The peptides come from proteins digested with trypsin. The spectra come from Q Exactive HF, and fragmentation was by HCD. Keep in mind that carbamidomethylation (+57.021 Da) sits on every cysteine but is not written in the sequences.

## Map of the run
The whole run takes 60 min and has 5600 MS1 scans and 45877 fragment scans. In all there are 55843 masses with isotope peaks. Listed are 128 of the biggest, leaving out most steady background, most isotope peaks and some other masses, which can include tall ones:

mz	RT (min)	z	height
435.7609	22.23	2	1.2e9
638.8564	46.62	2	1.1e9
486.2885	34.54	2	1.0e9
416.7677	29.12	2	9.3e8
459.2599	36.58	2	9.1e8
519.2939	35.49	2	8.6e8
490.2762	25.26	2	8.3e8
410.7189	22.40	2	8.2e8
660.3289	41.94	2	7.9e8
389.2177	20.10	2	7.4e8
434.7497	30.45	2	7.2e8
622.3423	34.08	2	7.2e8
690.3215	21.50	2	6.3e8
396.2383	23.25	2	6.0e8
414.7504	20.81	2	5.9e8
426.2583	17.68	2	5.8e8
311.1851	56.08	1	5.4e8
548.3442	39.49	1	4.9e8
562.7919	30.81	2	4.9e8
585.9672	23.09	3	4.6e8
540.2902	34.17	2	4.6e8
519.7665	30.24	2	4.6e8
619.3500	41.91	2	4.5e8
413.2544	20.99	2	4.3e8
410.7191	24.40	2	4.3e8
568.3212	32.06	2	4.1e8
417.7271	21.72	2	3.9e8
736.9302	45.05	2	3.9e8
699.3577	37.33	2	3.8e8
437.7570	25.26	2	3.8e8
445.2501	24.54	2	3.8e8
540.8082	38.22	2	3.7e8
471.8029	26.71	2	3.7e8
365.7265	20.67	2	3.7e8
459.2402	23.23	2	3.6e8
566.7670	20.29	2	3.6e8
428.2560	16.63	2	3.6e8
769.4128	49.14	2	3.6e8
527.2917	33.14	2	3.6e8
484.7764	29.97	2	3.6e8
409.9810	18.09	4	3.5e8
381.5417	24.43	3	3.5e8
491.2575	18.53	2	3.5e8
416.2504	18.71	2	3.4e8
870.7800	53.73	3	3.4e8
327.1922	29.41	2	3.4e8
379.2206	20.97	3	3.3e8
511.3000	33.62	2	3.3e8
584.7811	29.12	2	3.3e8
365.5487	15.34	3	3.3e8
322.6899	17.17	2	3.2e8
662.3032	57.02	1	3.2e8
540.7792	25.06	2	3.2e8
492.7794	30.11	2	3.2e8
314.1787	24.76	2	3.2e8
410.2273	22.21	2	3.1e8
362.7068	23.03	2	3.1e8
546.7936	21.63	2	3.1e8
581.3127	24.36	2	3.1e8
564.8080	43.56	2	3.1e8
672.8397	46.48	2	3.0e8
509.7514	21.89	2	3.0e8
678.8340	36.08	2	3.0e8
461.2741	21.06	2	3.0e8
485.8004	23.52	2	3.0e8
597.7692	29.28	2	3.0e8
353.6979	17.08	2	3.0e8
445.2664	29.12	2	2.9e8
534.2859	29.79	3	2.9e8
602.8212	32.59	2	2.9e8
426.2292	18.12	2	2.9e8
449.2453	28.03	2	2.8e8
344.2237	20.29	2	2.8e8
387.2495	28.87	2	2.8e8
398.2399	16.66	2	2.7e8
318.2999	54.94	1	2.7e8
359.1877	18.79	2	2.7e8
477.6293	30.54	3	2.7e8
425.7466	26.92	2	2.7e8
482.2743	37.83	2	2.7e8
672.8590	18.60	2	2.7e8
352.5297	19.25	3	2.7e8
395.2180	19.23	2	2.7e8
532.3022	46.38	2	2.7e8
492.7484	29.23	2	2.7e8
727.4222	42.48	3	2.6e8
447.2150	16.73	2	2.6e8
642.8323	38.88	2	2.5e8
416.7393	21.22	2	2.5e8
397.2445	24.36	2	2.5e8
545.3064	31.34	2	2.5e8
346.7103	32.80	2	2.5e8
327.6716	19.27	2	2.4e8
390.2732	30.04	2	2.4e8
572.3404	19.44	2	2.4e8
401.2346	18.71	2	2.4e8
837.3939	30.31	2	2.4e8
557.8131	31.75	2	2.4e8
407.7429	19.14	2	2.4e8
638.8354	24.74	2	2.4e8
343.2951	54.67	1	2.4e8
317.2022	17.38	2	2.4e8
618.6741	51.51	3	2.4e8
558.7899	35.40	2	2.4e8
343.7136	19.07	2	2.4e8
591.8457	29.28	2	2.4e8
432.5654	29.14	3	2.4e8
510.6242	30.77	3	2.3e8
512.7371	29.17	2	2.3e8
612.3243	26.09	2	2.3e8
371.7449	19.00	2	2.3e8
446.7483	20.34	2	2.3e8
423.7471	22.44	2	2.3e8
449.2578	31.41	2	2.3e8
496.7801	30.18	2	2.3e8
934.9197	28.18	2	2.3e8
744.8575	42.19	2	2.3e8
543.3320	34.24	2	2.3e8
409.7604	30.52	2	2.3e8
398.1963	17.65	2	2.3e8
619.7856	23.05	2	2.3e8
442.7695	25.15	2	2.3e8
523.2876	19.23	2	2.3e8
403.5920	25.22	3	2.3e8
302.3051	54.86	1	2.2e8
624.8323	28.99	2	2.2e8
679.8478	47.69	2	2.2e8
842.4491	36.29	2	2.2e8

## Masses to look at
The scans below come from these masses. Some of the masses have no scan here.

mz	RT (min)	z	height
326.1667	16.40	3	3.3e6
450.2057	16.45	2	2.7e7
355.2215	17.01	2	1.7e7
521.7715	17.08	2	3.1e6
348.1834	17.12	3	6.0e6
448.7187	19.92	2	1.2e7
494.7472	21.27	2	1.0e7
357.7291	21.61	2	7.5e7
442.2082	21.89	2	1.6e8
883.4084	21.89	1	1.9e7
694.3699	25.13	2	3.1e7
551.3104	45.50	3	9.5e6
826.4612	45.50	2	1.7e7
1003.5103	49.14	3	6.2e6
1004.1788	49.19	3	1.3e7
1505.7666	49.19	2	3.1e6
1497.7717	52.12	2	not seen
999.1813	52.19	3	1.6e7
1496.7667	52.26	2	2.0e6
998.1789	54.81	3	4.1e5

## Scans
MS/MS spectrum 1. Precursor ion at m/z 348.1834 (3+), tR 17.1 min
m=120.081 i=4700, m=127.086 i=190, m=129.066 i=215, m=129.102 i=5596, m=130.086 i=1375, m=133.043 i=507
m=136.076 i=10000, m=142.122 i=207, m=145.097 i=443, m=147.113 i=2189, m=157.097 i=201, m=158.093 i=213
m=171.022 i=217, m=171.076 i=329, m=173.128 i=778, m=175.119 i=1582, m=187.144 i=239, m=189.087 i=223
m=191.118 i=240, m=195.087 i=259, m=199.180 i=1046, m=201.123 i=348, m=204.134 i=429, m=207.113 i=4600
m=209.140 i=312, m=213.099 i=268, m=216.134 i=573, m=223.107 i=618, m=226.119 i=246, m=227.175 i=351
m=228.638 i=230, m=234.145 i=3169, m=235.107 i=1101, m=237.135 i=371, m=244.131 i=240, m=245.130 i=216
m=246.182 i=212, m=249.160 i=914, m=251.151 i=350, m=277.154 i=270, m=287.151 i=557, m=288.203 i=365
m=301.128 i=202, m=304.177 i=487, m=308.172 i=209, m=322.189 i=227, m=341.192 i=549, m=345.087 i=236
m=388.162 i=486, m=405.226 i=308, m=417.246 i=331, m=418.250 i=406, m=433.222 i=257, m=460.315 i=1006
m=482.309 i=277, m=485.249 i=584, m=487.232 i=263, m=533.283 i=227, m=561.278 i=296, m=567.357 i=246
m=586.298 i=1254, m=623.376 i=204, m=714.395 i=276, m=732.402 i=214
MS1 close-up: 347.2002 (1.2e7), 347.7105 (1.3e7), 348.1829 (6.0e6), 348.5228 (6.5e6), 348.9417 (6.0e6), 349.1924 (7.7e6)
Assignment: CDSILIHGK (0.90)
Fragment assignments: 129.102 = y1-H2O | 147.113 = y1 | 130.086 = y1-NH3 | 341.192 = y3 | 133.043 = a1 | 204.134 = y2 | 567.357 = y5 | 345.087 = b3-H2O
Probably mixed in: FREAGVSYHVVK, 4+, precursor 348.69. Ions: 246.182 = y2 | 304.177 = b2 | 433.222 = b3 | 482.309 = y4 | 561.278 = b5 | 732.402 = y6

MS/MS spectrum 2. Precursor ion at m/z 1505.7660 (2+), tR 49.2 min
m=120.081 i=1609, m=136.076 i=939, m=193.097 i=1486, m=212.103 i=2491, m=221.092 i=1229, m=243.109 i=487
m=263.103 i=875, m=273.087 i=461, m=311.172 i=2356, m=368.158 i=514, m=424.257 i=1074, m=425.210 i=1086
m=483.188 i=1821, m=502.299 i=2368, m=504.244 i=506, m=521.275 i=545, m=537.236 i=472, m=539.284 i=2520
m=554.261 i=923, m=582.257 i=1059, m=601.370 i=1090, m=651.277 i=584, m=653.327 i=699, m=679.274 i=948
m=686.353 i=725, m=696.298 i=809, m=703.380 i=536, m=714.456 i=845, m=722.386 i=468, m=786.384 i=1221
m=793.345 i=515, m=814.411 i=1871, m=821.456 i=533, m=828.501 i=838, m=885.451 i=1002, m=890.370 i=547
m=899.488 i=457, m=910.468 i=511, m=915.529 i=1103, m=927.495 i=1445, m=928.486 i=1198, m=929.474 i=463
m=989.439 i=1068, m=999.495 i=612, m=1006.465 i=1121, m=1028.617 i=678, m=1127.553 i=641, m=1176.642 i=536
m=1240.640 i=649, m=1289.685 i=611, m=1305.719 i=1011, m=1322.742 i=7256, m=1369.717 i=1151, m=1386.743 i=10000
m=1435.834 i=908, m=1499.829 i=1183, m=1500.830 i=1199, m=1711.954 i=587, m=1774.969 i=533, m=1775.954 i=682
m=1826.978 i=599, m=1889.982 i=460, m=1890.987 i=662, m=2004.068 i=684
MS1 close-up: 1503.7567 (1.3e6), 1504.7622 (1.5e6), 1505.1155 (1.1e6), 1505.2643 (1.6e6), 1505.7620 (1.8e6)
Assignment: GYFDVNPNVLDFQIPGGM[Oxidation]LSNLVNQLK selected as M+2 (0.99)
Fragment assignments: 1386.743 = y13 | 1322.742 = y13-CH4SO | 539.284 = int(PNVLD) | 212.103 = int(NP) | 502.299 = y4 | 311.172 = int(VNP) | 483.188 = b4 | 120.081 = F immonium | 193.097 = a2 | 221.092 = b2 | 1500.830 = y14 isotope | 1499.829 = y14 | 1369.717 = y13-NH3 | 1006.465 = b9 | 915.529 = y8 | 601.370 = y5 | 424.257 = int(PNVL) | 989.439 = b9-NH3 | 582.257 = b5 | 679.274 = b6-NH3 | 136.076 = Y immonium | 554.261 = a5 | 1435.834 = y14-CH4SO | 263.103 = int(FD) | 714.456 = y6 | 828.501 = y7 | 696.298 = b6 | 686.353 = int(PNVLDF) | 1028.617 = y9 | 1890.987 = y17 isotope | 1289.685 = y12 | 890.370 = b8-NH3 | 1774.969 = y16 | 793.345 = b7 | 368.158 = b3 | 504.244 = int(LDFQ) | 243.109 = int(NQ) | 1889.982 = y17

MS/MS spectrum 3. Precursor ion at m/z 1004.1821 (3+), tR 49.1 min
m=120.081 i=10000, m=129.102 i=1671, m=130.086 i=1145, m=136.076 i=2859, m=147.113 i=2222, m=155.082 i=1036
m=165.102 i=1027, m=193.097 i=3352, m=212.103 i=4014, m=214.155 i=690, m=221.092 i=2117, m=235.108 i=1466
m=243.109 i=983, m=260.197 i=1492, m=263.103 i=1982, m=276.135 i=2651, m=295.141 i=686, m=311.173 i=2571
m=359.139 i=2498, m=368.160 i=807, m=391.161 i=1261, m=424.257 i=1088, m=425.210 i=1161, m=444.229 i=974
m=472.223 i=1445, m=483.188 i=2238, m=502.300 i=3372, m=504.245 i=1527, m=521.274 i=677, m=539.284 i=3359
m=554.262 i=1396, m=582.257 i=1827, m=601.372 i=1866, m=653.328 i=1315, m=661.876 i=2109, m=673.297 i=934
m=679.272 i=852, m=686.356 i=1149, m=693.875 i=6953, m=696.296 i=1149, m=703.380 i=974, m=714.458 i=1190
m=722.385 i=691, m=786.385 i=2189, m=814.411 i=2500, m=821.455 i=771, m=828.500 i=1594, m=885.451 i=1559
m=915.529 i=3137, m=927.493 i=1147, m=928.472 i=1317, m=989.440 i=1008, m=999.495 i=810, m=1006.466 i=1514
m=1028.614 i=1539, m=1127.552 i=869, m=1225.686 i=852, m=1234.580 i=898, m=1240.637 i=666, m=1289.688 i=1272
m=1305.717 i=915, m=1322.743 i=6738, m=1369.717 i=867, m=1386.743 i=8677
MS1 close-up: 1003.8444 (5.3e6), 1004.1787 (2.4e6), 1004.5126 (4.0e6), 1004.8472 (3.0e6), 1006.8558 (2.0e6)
Assignment: GYFDVNPNVLDFQIPGGM[Oxidation]LSNLVNQLK selected as M+2 (0.99)
Fragment assignments: 120.081 = F immonium | 1386.743 = y13 | 693.875 = y13 2+ | 1322.743 = y13-CH4SO | 212.103 = int(NP) | 502.300 = y4 | 539.284 = int(PNVLD) | 193.097 = a2 | 915.529 = y8 | 136.076 = Y immonium | 276.135 = int(FQ) | 311.173 = int(VNP) | 359.139 = int(PGGM[Oxidation]) | 483.188 = b4 | 147.113 = y1 | 221.092 = b2 | 661.876 = y13-CH4SO 2+ | 263.103 = int(FD) | 601.372 = y5 | 582.257 = b5 | 129.102 = y1-H2O | 828.500 = y7 | 1028.614 = y9 | 504.245 = int(LDFQ) | 1006.466 = b9 | 260.197 = y2 | 235.108 = int(FD-CO) | 472.223 = int(PGGM[Oxidation]L) | 554.262 = a5 | 1289.688 = y12 | 391.161 = int(DFQ) | 714.458 = y6 | 696.296 = b6 | 686.356 = int(PNVLDF) | 130.086 = y1-NH3 | 424.257 = int(PNVL) | 155.082 = int(PG) | 989.440 = b9-NH3 | 243.109 = int(NQ) | 1234.580 = b11 | 1369.717 = y13-NH3 | 679.272 = b6-NH3 | 1225.686 = y12-CH4SO | 368.160 = b3

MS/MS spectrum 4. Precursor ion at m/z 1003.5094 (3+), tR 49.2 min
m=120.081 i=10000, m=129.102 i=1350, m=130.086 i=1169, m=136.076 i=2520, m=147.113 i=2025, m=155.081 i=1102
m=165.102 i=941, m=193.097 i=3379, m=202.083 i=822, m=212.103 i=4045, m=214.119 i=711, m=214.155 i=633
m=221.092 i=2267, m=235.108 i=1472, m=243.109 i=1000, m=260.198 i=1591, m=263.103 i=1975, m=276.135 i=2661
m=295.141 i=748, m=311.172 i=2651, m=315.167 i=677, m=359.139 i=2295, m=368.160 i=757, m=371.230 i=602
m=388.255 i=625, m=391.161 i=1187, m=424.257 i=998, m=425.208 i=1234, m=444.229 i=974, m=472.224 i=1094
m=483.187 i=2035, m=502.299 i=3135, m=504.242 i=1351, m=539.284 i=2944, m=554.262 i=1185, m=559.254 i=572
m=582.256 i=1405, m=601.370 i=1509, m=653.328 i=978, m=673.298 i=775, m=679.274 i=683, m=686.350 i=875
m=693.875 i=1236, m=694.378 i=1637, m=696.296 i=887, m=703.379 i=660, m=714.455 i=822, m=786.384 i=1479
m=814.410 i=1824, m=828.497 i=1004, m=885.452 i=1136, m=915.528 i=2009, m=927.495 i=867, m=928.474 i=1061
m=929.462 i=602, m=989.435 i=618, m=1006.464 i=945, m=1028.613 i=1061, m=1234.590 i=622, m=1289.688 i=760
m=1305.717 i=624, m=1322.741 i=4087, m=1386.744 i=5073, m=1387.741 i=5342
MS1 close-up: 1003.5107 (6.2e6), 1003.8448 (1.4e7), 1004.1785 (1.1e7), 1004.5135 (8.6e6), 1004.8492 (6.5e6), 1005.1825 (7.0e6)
Assignment: GYFDVNPNVLDFQIPGGM[Oxidation]LSNLVNQLK (0.99)
Fragment assignments: 120.081 = F immonium | 1387.741 = y13 isotope | 1386.744 = y13 | 1322.741 = y13-CH4SO | 212.103 = int(NP) | 193.097 = a2 | 502.299 = y4 | 539.284 = int(PNVLD) | 276.135 = int(FQ) | 311.172 = int(VNP) | 136.076 = Y immonium | 359.139 = int(PGGM[Oxidation]) | 221.092 = b2 | 483.187 = b4 | 147.113 = y1 | 915.528 = y8 | 263.103 = int(FD) | 694.378 = y13 2+ isotope | 260.198 = y2 | 601.370 = y5 | 235.108 = int(FD-CO) | 582.256 = b5 | 129.102 = y1-H2O | 693.875 = y13 2+ | 391.161 = int(DFQ) | 554.262 = a5 | 130.086 = y1-NH3 | 155.081 = int(PG) | 472.224 = int(PGGM[Oxidation]L) | 1028.613 = y9 | 828.497 = y7 | 243.109 = int(NQ) | 424.257 = int(PNVL) | 1006.464 = b9 | 696.296 = b6 | 686.350 = int(PNVLDF) | 202.083 = int(SN) | 714.455 = y6 | 1289.688 = y12 | 368.160 = b3 | 214.119 = int(VN) | 679.274 = b6-NH3 | 315.167 = int(LSN) | 388.255 = y3 | 989.435 = b9-NH3 | 371.230 = y3-NH3 | 559.254 = int(PGGM[Oxidation]LS)

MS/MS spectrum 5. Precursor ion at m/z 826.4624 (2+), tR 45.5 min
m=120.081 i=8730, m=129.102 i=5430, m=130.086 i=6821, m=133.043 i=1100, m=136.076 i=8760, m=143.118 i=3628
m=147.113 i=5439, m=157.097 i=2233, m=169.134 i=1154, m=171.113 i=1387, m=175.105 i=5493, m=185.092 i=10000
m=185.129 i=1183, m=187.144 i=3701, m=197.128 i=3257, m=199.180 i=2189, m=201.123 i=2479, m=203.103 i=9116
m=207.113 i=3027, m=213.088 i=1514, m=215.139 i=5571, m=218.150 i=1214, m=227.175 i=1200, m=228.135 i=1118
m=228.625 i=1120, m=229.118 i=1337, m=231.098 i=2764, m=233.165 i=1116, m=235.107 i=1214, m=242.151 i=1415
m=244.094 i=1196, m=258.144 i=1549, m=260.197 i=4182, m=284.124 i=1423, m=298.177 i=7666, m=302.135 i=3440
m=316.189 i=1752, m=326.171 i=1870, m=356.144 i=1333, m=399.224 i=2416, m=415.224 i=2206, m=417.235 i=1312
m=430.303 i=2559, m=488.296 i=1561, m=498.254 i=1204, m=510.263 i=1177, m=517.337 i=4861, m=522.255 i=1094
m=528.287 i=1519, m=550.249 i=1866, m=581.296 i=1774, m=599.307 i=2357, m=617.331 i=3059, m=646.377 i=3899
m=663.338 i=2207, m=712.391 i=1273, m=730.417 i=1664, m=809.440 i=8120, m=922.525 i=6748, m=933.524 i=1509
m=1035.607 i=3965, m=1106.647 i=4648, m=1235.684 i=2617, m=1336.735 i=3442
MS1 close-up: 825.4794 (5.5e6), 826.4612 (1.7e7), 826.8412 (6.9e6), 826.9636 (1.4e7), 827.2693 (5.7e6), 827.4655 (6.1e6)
Assignment: TTLTEALLYESGIIK (0.99)
Fragment assignments: 185.092 = b2-H2O | 203.103 = b2 | 136.076 = Y immonium | 809.440 = y7 | 298.177 = b3-H2O | 130.086 = y1-NH3 | 922.525 = y8 | 215.139 = int(TL) | 175.105 = a2 | 147.113 = y1 | 129.102 = y1-H2O | 517.337 = y5 | 1106.647 = y10 | 260.197 = y2 | 1035.607 = y9 | 646.377 = y6 | 187.144 = int(TL-CO) | 143.118 = int(GI-CO) | 1336.735 = y12 | 302.135 = int(TEA) | 197.128 = int(TL-H2O) | 231.098 = int(TE) | 1235.684 = y11 | 430.303 = y4 | 399.224 = b4-H2O | 599.307 = b6-H2O | 199.180 = int(LL-CO) | 316.189 = b3 | 258.144 = int(SGI) | 213.088 = int(TE-H2O) | 284.124 = int(TEA-H2O) | 171.113 = int(GI) | 417.235 = b4 | 712.391 = b7-H2O | 227.175 = int(LL) | 185.129 = int(AL)

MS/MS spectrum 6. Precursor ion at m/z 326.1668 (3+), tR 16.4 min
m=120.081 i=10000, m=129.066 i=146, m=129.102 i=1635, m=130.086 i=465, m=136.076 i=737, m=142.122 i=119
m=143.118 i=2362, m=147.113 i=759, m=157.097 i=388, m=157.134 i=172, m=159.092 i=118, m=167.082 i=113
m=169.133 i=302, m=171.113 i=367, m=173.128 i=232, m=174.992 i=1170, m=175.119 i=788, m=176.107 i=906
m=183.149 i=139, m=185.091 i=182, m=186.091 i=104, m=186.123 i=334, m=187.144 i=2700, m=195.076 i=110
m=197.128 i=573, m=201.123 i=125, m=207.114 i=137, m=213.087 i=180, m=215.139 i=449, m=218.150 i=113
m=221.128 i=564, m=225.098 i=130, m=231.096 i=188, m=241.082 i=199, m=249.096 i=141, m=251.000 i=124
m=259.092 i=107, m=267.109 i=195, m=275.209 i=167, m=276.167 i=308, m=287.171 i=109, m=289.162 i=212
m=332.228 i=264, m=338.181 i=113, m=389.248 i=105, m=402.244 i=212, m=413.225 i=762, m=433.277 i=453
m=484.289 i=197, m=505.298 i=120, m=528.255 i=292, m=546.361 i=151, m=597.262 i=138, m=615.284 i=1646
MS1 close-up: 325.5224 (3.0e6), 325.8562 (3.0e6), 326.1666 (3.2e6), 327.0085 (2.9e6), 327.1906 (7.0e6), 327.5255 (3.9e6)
Assignment: FTLSDHTR (0.99)
Fragment assignments: 120.081 = F immonium | 187.144 = int(TL-CO) | 615.284 = y5 | 175.119 = y1 | 413.225 = y3 | 197.128 = int(TL-H2O) | 221.128 = a2 | 215.139 = int(TL) | 276.167 = y2 | 528.255 = y4 | 173.128 = int(LS-CO) | 207.114 = y3 2+ | 201.123 = int(LS)

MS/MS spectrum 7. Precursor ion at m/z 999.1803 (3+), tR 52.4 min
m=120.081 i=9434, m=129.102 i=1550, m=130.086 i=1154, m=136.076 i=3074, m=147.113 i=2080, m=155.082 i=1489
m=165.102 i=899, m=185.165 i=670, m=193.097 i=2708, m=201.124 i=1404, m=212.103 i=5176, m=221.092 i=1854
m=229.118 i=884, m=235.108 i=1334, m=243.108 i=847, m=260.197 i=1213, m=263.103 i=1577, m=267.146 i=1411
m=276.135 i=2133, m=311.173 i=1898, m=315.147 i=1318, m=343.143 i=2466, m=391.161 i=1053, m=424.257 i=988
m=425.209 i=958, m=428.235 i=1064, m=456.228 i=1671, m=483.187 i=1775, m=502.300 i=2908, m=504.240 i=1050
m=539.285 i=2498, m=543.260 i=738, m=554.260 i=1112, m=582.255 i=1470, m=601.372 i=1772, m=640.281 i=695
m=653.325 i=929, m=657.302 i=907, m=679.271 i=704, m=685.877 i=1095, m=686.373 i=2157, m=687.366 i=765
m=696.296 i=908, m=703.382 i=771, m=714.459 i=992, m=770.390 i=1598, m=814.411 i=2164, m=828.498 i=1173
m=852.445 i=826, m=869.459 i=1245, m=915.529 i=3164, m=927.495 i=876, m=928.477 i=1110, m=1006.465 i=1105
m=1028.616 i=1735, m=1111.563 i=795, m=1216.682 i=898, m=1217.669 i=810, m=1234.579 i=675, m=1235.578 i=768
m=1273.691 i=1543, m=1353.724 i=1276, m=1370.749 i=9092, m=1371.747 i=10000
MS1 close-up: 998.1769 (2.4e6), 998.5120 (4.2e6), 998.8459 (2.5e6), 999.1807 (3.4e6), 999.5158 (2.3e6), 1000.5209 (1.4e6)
Assignment: GYFDVNPNVLDFQIPGGMLSNLVNQLK selected as M+3 (0.95)
Fragment assignments: 1371.747 = y13 isotope | 120.081 = F immonium | 1370.749 = y13 | 212.103 = int(NP) | 915.529 = y8 | 136.076 = Y immonium | 502.300 = y4 | 193.097 = a2 | 539.285 = int(PNVLD) | 343.143 = int(PGGM) | 686.373 = y13 2+ isotope | 276.135 = int(FQ) | 147.113 = y1 | 311.173 = int(VNP) | 221.092 = b2 | 483.187 = b4 | 601.372 = y5 | 1028.616 = y9 | 456.228 = int(PGGML) | 263.103 = int(FD) | 129.102 = y1-H2O | 1273.691 = y12 | 155.082 = int(PG) | 582.255 = b5 | 201.124 = int(LS) | 235.108 = int(FD-CO) | 1353.724 = y13-NH3 | 260.197 = y2 | 828.498 = y7 | 130.086 = y1-NH3 | 554.260 = a5 | 1006.465 = b9 | 685.877 = y13 2+ | 391.161 = int(DFQ) | 714.459 = y6 | 424.257 = int(PNVL) | 696.296 = b6 | 1216.682 = y11 | 229.118 = int(LD) | 243.108 = int(NQ) | 1235.578 = b11 isotope | 543.260 = int(PGGMLS) | 679.271 = b6-NH3 | 1234.579 = b11

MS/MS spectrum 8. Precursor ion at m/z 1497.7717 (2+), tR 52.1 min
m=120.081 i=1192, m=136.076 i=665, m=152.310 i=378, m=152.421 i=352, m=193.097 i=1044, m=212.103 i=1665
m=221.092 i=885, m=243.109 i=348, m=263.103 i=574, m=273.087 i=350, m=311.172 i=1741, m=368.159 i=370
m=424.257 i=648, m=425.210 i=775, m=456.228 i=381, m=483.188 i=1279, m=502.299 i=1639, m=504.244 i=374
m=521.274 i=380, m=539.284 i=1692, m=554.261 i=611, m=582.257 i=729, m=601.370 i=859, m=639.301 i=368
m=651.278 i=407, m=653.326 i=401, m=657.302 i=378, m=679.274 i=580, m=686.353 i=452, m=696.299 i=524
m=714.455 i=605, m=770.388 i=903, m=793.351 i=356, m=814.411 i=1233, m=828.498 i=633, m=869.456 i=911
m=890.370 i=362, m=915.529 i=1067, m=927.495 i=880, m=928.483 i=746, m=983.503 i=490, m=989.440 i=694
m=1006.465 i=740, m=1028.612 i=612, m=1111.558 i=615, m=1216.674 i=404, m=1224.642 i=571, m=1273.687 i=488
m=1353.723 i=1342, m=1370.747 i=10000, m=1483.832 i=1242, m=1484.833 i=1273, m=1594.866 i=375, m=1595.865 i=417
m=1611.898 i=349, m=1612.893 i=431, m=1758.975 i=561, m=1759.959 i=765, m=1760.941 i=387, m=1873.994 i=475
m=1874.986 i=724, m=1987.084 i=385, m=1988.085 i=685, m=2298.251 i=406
Assignment: GYFDVNPNVLDFQIPGGMLSNLVNQLK selected as M+2 (0.98)
Fragment assignments: 1370.747 = y13 | 311.172 = int(VNP) | 539.284 = int(PNVLD) | 212.103 = int(NP) | 502.299 = y4 | 1353.723 = y13-NH3 | 483.188 = b4 | 1484.833 = y14 isotope | 1483.832 = y14 | 120.081 = F immonium | 915.529 = y8 | 193.097 = a2 | 221.092 = b2 | 601.370 = y5 | 928.483 = y17-H2O 2+ | 1006.465 = b9 | 582.257 = b5 | 1874.986 = y17 isotope | 989.440 = b9-NH3 | 1988.085 = y18 isotope | 136.076 = Y immonium | 424.257 = int(PNVL) | 828.498 = y7 | 1028.612 = y9 | 554.261 = a5 | 714.455 = y6 | 679.274 = b6-NH3 | 263.103 = int(FD) | 1758.975 = y16 | 696.299 = b6 | 1273.687 = y12 | 1873.994 = y17 | 686.353 = int(PNVLDF) | 1612.893 = y15 isotope | 1595.865 = y15-NH3 isotope | 1216.674 = y11 | 1987.084 = y18 | 456.228 = int(PGGML) | 1594.866 = y15-NH3 | 504.244 = int(LDFQ) | 368.159 = b3 | 890.370 = b8-NH3 | 793.351 = b7 | 1611.898 = y15 | 243.109 = int(NQ)

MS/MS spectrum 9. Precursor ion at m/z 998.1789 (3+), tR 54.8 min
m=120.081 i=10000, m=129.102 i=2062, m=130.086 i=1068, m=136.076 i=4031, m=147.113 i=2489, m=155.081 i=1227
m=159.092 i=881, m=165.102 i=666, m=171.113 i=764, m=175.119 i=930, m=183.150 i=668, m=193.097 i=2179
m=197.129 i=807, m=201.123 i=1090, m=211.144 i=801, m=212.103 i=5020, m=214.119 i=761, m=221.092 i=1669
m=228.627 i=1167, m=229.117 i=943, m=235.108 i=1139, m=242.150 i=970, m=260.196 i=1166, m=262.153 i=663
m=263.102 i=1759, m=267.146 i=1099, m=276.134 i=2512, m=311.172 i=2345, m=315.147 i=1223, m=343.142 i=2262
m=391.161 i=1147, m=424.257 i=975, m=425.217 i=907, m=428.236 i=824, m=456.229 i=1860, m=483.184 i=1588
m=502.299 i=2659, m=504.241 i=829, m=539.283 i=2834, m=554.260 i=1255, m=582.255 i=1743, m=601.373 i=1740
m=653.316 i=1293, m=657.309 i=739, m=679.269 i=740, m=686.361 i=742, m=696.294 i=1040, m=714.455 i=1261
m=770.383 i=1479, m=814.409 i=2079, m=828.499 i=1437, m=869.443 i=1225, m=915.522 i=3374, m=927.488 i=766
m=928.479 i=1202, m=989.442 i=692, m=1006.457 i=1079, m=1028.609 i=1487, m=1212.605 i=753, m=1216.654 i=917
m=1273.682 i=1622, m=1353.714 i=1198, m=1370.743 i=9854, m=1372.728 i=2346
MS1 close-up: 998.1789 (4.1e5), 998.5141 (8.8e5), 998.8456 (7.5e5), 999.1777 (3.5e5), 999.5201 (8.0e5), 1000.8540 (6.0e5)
Compared with scan 4, the neutral mass is about 15.99 Da lighter. Recurring here: that scan's y1, y2, y4, y5, y6, y7, y8 and y9. Shifted by that mass: that scan's y12 to 1273.682, y13 to 1370.743.
Assignment: GYFDVNPNVLDFQIPGGMLSNLVNQLK (0.99)
Fragment assignments: 120.081 = F immonium | 1370.743 = y13 | 212.103 = int(NP) | 136.076 = Y immonium | 915.522 = y8 | 539.283 = int(PNVLD) | 502.299 = y4 | 276.134 = int(FQ) | 147.113 = y1 | 311.172 = int(VNP) | 343.142 = int(PGGM) | 193.097 = a2 | 129.102 = y1-H2O | 456.229 = int(PGGML) | 263.102 = int(FD) | 582.255 = b5 | 601.373 = y5 | 221.092 = b2 | 1273.682 = y12 | 483.184 = b4 | 1028.609 = y9 | 828.499 = y7 | 714.455 = y6 | 554.260 = a5 | 155.081 = int(PG) | 928.479 = y17-H2O 2+ | 1353.714 = y13-NH3 | 260.196 = y2 | 391.161 = int(DFQ) | 235.108 = int(FD-CO) | 201.123 = int(LS) | 1006.457 = b9 | 130.086 = y1-NH3 | 696.294 = b6 | 424.257 = int(PNVL) | 242.150 = int(QI) | 229.117 = int(LD) | 1216.654 = y11 | 425.217 = int(VNPN) | 504.241 = int(LDFQ) | 211.144 = int(IP) | 214.119 = int(VN) | 679.269 = b6-NH3 | 989.442 = b9-NH3 | 183.150 = int(IP-CO)

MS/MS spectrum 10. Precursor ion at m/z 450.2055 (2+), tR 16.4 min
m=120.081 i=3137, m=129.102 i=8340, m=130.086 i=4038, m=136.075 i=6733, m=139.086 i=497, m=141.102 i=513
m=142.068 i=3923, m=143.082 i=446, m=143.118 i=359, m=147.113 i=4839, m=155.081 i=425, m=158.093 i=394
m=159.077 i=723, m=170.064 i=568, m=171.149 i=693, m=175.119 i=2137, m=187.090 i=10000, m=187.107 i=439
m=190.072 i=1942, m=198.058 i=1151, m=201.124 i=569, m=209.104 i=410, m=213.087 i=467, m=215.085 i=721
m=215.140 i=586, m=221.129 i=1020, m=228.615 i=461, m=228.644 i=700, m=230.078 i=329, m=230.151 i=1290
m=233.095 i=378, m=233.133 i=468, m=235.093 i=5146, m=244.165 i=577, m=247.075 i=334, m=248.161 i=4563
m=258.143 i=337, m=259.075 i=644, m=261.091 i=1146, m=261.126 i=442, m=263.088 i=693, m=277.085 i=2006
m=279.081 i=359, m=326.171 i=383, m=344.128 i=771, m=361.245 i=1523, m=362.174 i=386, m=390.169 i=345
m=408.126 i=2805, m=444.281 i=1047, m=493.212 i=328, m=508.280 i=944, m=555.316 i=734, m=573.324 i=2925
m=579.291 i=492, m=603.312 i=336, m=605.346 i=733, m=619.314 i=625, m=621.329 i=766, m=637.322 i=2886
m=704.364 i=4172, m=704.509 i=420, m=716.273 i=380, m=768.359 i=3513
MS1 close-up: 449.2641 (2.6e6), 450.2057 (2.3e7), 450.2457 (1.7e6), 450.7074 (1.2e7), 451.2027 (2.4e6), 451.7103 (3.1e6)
Assignment: MMEM[Oxidation]ITK (0.99)
Fragment assignments: 129.102 = y1-H2O | 235.093 = a2 | 147.113 = y1 | 248.161 = y2 | 704.364 = y6-CH4SO | 130.086 = y1-NH3 | 768.359 = y6 | 573.324 = y5-CH4SO | 637.322 = y5 | 408.126 = int(MEM[Oxidation]) | 361.245 = y3 | 230.151 = y2-H2O | 444.281 = y4-CH4SO | 508.280 = y4 | 263.088 = b2 | 619.314 = y5-H2O | 362.174 = int(M[Oxidation]IT) | 390.169 = int(EM[Oxidation]I)

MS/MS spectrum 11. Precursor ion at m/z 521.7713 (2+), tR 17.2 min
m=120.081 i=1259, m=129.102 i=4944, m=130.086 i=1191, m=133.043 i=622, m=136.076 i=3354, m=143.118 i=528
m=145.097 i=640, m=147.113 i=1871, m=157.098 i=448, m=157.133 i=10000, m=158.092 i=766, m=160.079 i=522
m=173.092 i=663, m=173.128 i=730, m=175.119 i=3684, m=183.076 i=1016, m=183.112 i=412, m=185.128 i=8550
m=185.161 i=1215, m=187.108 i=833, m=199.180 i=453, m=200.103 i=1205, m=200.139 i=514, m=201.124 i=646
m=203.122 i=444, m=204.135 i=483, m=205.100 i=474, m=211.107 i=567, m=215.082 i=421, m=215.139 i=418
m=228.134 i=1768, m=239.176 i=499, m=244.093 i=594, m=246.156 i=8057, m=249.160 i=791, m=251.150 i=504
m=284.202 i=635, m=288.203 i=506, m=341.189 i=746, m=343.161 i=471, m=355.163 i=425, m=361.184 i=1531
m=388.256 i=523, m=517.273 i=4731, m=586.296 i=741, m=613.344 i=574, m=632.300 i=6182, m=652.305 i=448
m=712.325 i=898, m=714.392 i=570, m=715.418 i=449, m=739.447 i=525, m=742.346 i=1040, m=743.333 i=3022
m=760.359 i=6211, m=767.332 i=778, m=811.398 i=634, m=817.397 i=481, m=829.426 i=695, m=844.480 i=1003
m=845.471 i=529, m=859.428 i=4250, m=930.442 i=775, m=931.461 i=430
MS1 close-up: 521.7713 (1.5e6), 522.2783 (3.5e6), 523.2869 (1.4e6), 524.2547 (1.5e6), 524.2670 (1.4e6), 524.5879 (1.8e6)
The same neutral mass as scan 1, at another charge and at about the same time. The peaks in common include scan 1's y1, y2 and y3.
Assignment: CDSILIHGK (0.90)
Fragment assignments: 129.102 = y1-H2O | 147.113 = y1 | 130.086 = y1-NH3 | 187.108 = y2-NH3 | 341.189 = y3 | 133.043 = a1 | 204.135 = y2

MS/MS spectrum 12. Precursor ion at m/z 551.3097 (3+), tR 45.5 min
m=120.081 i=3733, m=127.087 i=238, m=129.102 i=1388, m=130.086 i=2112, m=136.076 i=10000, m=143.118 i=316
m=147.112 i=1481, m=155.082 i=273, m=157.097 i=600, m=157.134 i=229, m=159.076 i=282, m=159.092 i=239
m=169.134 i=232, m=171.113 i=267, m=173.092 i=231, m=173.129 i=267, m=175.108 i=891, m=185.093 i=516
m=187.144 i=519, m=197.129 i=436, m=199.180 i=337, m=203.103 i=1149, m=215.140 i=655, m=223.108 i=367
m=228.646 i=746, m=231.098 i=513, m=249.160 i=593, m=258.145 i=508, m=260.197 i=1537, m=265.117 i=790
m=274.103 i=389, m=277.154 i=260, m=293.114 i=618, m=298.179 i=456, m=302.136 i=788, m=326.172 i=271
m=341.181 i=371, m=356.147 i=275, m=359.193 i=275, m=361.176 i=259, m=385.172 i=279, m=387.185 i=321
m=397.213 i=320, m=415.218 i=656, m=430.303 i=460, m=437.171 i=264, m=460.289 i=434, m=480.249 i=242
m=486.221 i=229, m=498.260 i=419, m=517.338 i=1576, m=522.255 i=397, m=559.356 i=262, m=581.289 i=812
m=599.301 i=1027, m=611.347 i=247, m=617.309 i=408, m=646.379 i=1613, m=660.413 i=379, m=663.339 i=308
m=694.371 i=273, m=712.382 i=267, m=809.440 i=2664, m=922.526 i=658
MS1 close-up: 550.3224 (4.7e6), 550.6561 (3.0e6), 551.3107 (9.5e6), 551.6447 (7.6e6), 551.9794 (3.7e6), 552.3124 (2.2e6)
Same neutral mass as scan 5, at another charge and at about the same time. The peaks in common include scan 5's b2, y1, y2, y4, y5, y6, y7 and y8.
Assignment: TTLTEALLYESGIIK (0.99)
Fragment assignments: 136.076 = Y immonium | 809.440 = y7 | 130.086 = y1-NH3 | 646.379 = y6 | 517.338 = y5 | 260.197 = y2 | 147.112 = y1 | 129.102 = y1-H2O | 203.103 = b2 | 599.301 = b6-H2O | 175.108 = a2 | 265.117 = int(YE-CO) | 302.136 = int(TEA) | 922.526 = y8 | 415.218 = int(LTEA) | 215.140 = int(TL) | 293.114 = int(YE) | 249.160 = int(LY-CO) | 187.144 = y3 2+ | 185.093 = b2-H2O | 231.098 = int(TE) | 258.145 = int(SGI) | 430.303 = y4 | 298.179 = b3-H2O | 197.129 = int(TL-H2O) | 617.309 = b6 | 274.103 = int(ESG) | 387.185 = int(ESGI) | 143.118 = int(GI-CO) | 712.382 = b7-H2O | 171.113 = int(GI) | 437.171 = int(YESG) | 277.154 = int(LY)

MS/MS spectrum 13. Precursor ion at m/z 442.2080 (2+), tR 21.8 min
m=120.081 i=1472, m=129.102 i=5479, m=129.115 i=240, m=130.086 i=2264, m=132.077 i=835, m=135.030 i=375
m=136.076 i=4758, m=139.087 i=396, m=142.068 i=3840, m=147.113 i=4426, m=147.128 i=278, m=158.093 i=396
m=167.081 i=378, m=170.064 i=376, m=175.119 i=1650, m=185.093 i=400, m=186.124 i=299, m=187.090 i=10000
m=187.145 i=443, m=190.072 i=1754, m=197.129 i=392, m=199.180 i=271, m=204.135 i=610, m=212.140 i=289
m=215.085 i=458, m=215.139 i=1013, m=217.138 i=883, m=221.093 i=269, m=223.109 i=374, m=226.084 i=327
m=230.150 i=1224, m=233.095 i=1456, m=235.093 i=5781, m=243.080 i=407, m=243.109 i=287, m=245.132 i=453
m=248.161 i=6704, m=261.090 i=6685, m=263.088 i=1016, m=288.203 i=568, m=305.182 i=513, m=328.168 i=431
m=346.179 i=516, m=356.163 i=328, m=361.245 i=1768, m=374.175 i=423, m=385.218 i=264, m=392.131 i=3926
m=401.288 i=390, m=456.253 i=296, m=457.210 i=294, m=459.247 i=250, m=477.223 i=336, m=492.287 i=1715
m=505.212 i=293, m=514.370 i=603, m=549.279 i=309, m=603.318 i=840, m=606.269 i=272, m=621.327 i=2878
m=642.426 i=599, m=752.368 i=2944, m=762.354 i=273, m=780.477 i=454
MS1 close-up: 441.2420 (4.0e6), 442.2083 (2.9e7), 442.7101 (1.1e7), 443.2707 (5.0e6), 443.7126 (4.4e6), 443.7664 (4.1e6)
Relative to scan 10, the neutral mass is about 15.99 Da lighter. The peaks in common include scan 10's b2, y1, y2 and y3. Moved by the same mass: scan 10's y4 to 492.287, y5 to 621.327, y6 to 752.368.
Assignment: MMEMITK (0.99)
Fragment assignments: 248.161 = y2 | 235.093 = a2 | 129.102 = y1-H2O | 147.113 = y1 | 392.131 = b3 | 752.368 = y6 | 621.327 = y5 | 130.086 = y1-NH3 | 361.245 = y3 | 492.287 = y4 | 230.150 = y2-H2O | 263.088 = b2 | 603.318 = y5-H2O | 346.179 = int(MIT) | 328.168 = int(MIT-H2O) | 374.175 = int(EMI) | 356.163 = int(EMI-H2O) | 505.212 = int(MEMI)

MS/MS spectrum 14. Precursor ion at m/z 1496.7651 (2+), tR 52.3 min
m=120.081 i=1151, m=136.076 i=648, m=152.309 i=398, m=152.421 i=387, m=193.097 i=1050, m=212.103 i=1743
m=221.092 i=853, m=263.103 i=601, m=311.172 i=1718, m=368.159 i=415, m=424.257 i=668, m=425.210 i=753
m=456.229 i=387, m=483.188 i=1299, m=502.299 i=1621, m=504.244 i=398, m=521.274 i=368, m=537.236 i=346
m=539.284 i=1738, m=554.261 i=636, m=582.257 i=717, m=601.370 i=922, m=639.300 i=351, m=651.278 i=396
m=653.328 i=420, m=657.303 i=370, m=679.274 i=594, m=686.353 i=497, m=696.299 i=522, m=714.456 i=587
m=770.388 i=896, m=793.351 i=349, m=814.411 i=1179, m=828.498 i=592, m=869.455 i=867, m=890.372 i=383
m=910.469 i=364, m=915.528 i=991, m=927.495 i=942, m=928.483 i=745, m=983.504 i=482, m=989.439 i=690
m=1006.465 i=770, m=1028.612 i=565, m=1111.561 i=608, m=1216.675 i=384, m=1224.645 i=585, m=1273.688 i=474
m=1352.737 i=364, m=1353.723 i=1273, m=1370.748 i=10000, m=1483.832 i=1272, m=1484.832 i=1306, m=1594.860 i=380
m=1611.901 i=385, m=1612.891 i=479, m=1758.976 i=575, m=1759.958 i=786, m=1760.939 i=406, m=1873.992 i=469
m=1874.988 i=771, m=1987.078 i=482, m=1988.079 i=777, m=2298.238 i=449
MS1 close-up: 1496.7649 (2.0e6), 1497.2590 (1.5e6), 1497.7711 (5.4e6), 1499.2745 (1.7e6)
Same neutral mass as scan 9, at another charge, but 3 min earlier. The peaks in common include scan 9's y5, y6, y7, y8, y9, y11, y12 and y13.
Assignment: GYFDVNPNVLDFQIPGGMLSNLVNQLK (0.99)
Fragment assignments: 1370.748 = y13 | 212.103 = int(NP) | 539.284 = int(PNVLD) | 311.172 = int(VNP) | 502.299 = y4 | 1484.832 = y14 isotope | 483.188 = b4 | 1353.723 = y13-NH3 | 1483.832 = y14 | 120.081 = F immonium | 193.097 = a2 | 915.528 = y8 | 601.370 = y5 | 221.092 = b2 | 1988.079 = y18 isotope | 1874.988 = y17 isotope | 1006.465 = b9 | 928.483 = y17-H2O 2+ | 582.257 = b5 | 989.439 = b9-NH3 | 424.257 = int(PNVL) | 136.076 = Y immonium | 554.261 = a5 | 263.103 = int(FD) | 679.274 = b6-NH3 | 828.498 = y7 | 714.456 = y6 | 1758.976 = y16 | 1028.612 = y9 | 696.299 = b6 | 686.353 = int(PNVLDF) | 1987.078 = y18 | 1612.891 = y15 isotope | 1273.688 = y12 | 1873.992 = y17 | 368.159 = b3 | 504.244 = int(LDFQ) | 456.229 = int(PGGML) | 1611.901 = y15 | 1216.675 = y11 | 890.372 = b8-NH3 | 1594.860 = y15-NH3 | 1352.737 = y13-H2O | 793.351 = b7

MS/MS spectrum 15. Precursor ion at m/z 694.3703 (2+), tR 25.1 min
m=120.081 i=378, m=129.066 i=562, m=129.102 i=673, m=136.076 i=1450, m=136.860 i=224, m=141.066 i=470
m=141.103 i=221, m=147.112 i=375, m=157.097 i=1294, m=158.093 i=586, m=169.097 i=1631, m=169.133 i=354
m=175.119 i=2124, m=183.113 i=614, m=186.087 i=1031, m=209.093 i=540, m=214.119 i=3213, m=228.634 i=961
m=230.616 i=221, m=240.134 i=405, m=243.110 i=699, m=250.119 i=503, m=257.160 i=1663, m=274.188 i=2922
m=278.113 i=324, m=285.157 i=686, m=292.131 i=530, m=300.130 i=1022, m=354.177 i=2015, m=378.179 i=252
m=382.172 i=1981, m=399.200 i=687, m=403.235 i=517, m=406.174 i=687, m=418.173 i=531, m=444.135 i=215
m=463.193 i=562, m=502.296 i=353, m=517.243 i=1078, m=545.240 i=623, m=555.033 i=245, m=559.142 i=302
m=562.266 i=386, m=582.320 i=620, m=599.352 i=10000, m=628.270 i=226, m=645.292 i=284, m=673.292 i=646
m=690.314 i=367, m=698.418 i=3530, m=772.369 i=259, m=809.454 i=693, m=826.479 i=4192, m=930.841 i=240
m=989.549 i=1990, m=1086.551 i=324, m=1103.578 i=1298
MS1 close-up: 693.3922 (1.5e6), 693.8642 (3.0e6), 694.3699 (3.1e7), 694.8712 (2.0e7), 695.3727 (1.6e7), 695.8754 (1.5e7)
Assignment: VGGANYQVPVEVR (0.99)
Fragment assignments: 599.352 = y5 | 826.479 = y7 | 698.418 = y6 | 214.119 = b3 | 274.188 = y2 | 175.119 = y1 | 989.549 = y8 | 382.172 = b5-NH3 | 257.160 = y2-NH3 | 136.076 = Y immonium | 1103.578 = y9 | 157.097 = b2 | 186.087 = int(AN) | 300.130 = int(GGAN) | 243.110 = int(GAN) | 809.454 = y7-NH3 | 399.200 = b5 | 406.174 = int(NYQ) | 285.157 = b4 | 129.102 = a2 | 673.292 = b7-NH3 | 545.240 = b6-NH3 | 582.320 = y5-NH3 | 158.093 = y1-NH3 | 129.066 = int(GA) | 292.131 = int(YQ) | 403.235 = y3 | 250.119 = int(NY-CO) | 562.266 = b6 | 690.314 = b7 | 502.296 = y4 | 278.113 = int(NY) | 1086.551 = y9-NH3 | 772.369 = b8-NH3

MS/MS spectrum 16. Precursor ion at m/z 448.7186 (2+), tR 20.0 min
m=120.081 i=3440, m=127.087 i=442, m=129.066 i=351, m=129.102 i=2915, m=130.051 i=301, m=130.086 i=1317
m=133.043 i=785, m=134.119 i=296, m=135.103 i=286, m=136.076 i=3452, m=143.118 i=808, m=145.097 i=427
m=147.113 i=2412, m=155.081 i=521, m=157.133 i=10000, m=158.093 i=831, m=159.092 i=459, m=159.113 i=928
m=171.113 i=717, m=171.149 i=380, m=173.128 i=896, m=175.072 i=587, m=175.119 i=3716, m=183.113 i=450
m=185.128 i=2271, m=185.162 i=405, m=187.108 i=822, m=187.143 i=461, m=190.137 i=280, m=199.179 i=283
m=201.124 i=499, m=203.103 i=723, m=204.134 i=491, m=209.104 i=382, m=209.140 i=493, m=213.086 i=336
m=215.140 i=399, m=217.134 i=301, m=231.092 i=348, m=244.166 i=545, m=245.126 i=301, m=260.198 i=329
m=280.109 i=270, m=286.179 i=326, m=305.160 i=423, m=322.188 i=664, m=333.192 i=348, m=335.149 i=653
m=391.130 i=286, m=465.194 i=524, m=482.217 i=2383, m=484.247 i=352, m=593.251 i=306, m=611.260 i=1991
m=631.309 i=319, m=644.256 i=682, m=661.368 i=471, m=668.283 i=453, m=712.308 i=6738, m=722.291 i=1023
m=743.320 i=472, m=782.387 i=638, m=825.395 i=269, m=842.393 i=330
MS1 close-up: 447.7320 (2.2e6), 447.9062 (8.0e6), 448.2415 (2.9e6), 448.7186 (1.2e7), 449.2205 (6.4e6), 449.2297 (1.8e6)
Assignment: ALTECFR (0.99)
Fragment assignments: 157.133 = a2 | 712.308 = y5 | 175.119 = y1 | 120.081 = F immonium | 482.217 = y3 | 185.128 = b2 | 611.260 = y4 | 158.093 = y1-NH3 | 133.043 = C(cam) immonium | 322.188 = y2 | 465.194 = y3-NH3 | 187.143 = int(LT-CO) | 305.160 = y2-NH3 | 215.140 = int(LT) | 286.179 = b3 | 593.251 = y4-H2O | 391.130 = int(TEC) | 825.395 = y6

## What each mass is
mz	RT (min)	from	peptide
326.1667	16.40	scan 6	FTLSDHTR
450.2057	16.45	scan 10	MMEM[Oxidation]ITK
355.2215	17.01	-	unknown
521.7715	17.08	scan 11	CDSILIHGK
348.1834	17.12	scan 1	CDSILIHGK
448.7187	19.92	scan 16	ALTECFR
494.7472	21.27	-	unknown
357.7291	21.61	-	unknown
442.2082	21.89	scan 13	MMEMITK
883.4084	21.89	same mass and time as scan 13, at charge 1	MMEMITK
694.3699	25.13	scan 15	VGGANYQVPVEVR
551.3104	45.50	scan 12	TTLTEALLYESGIIK
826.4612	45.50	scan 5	TTLTEALLYESGIIK
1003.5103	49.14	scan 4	GYFDVNPNVLDFQIPGGM[Oxidation]LSNLVNQLK
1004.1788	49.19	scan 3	GYFDVNPNVLDFQIPGGM[Oxidation]LSNLVNQLK selected as M+2
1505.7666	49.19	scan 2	GYFDVNPNVLDFQIPGGM[Oxidation]LSNLVNQLK selected as M+2
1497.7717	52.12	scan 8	GYFDVNPNVLDFQIPGGMLSNLVNQLK selected as M+2
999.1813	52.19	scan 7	GYFDVNPNVLDFQIPGGMLSNLVNQLK selected as M+3
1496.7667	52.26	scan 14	GYFDVNPNVLDFQIPGGMLSNLVNQLK
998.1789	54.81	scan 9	GYFDVNPNVLDFQIPGGMLSNLVNQLK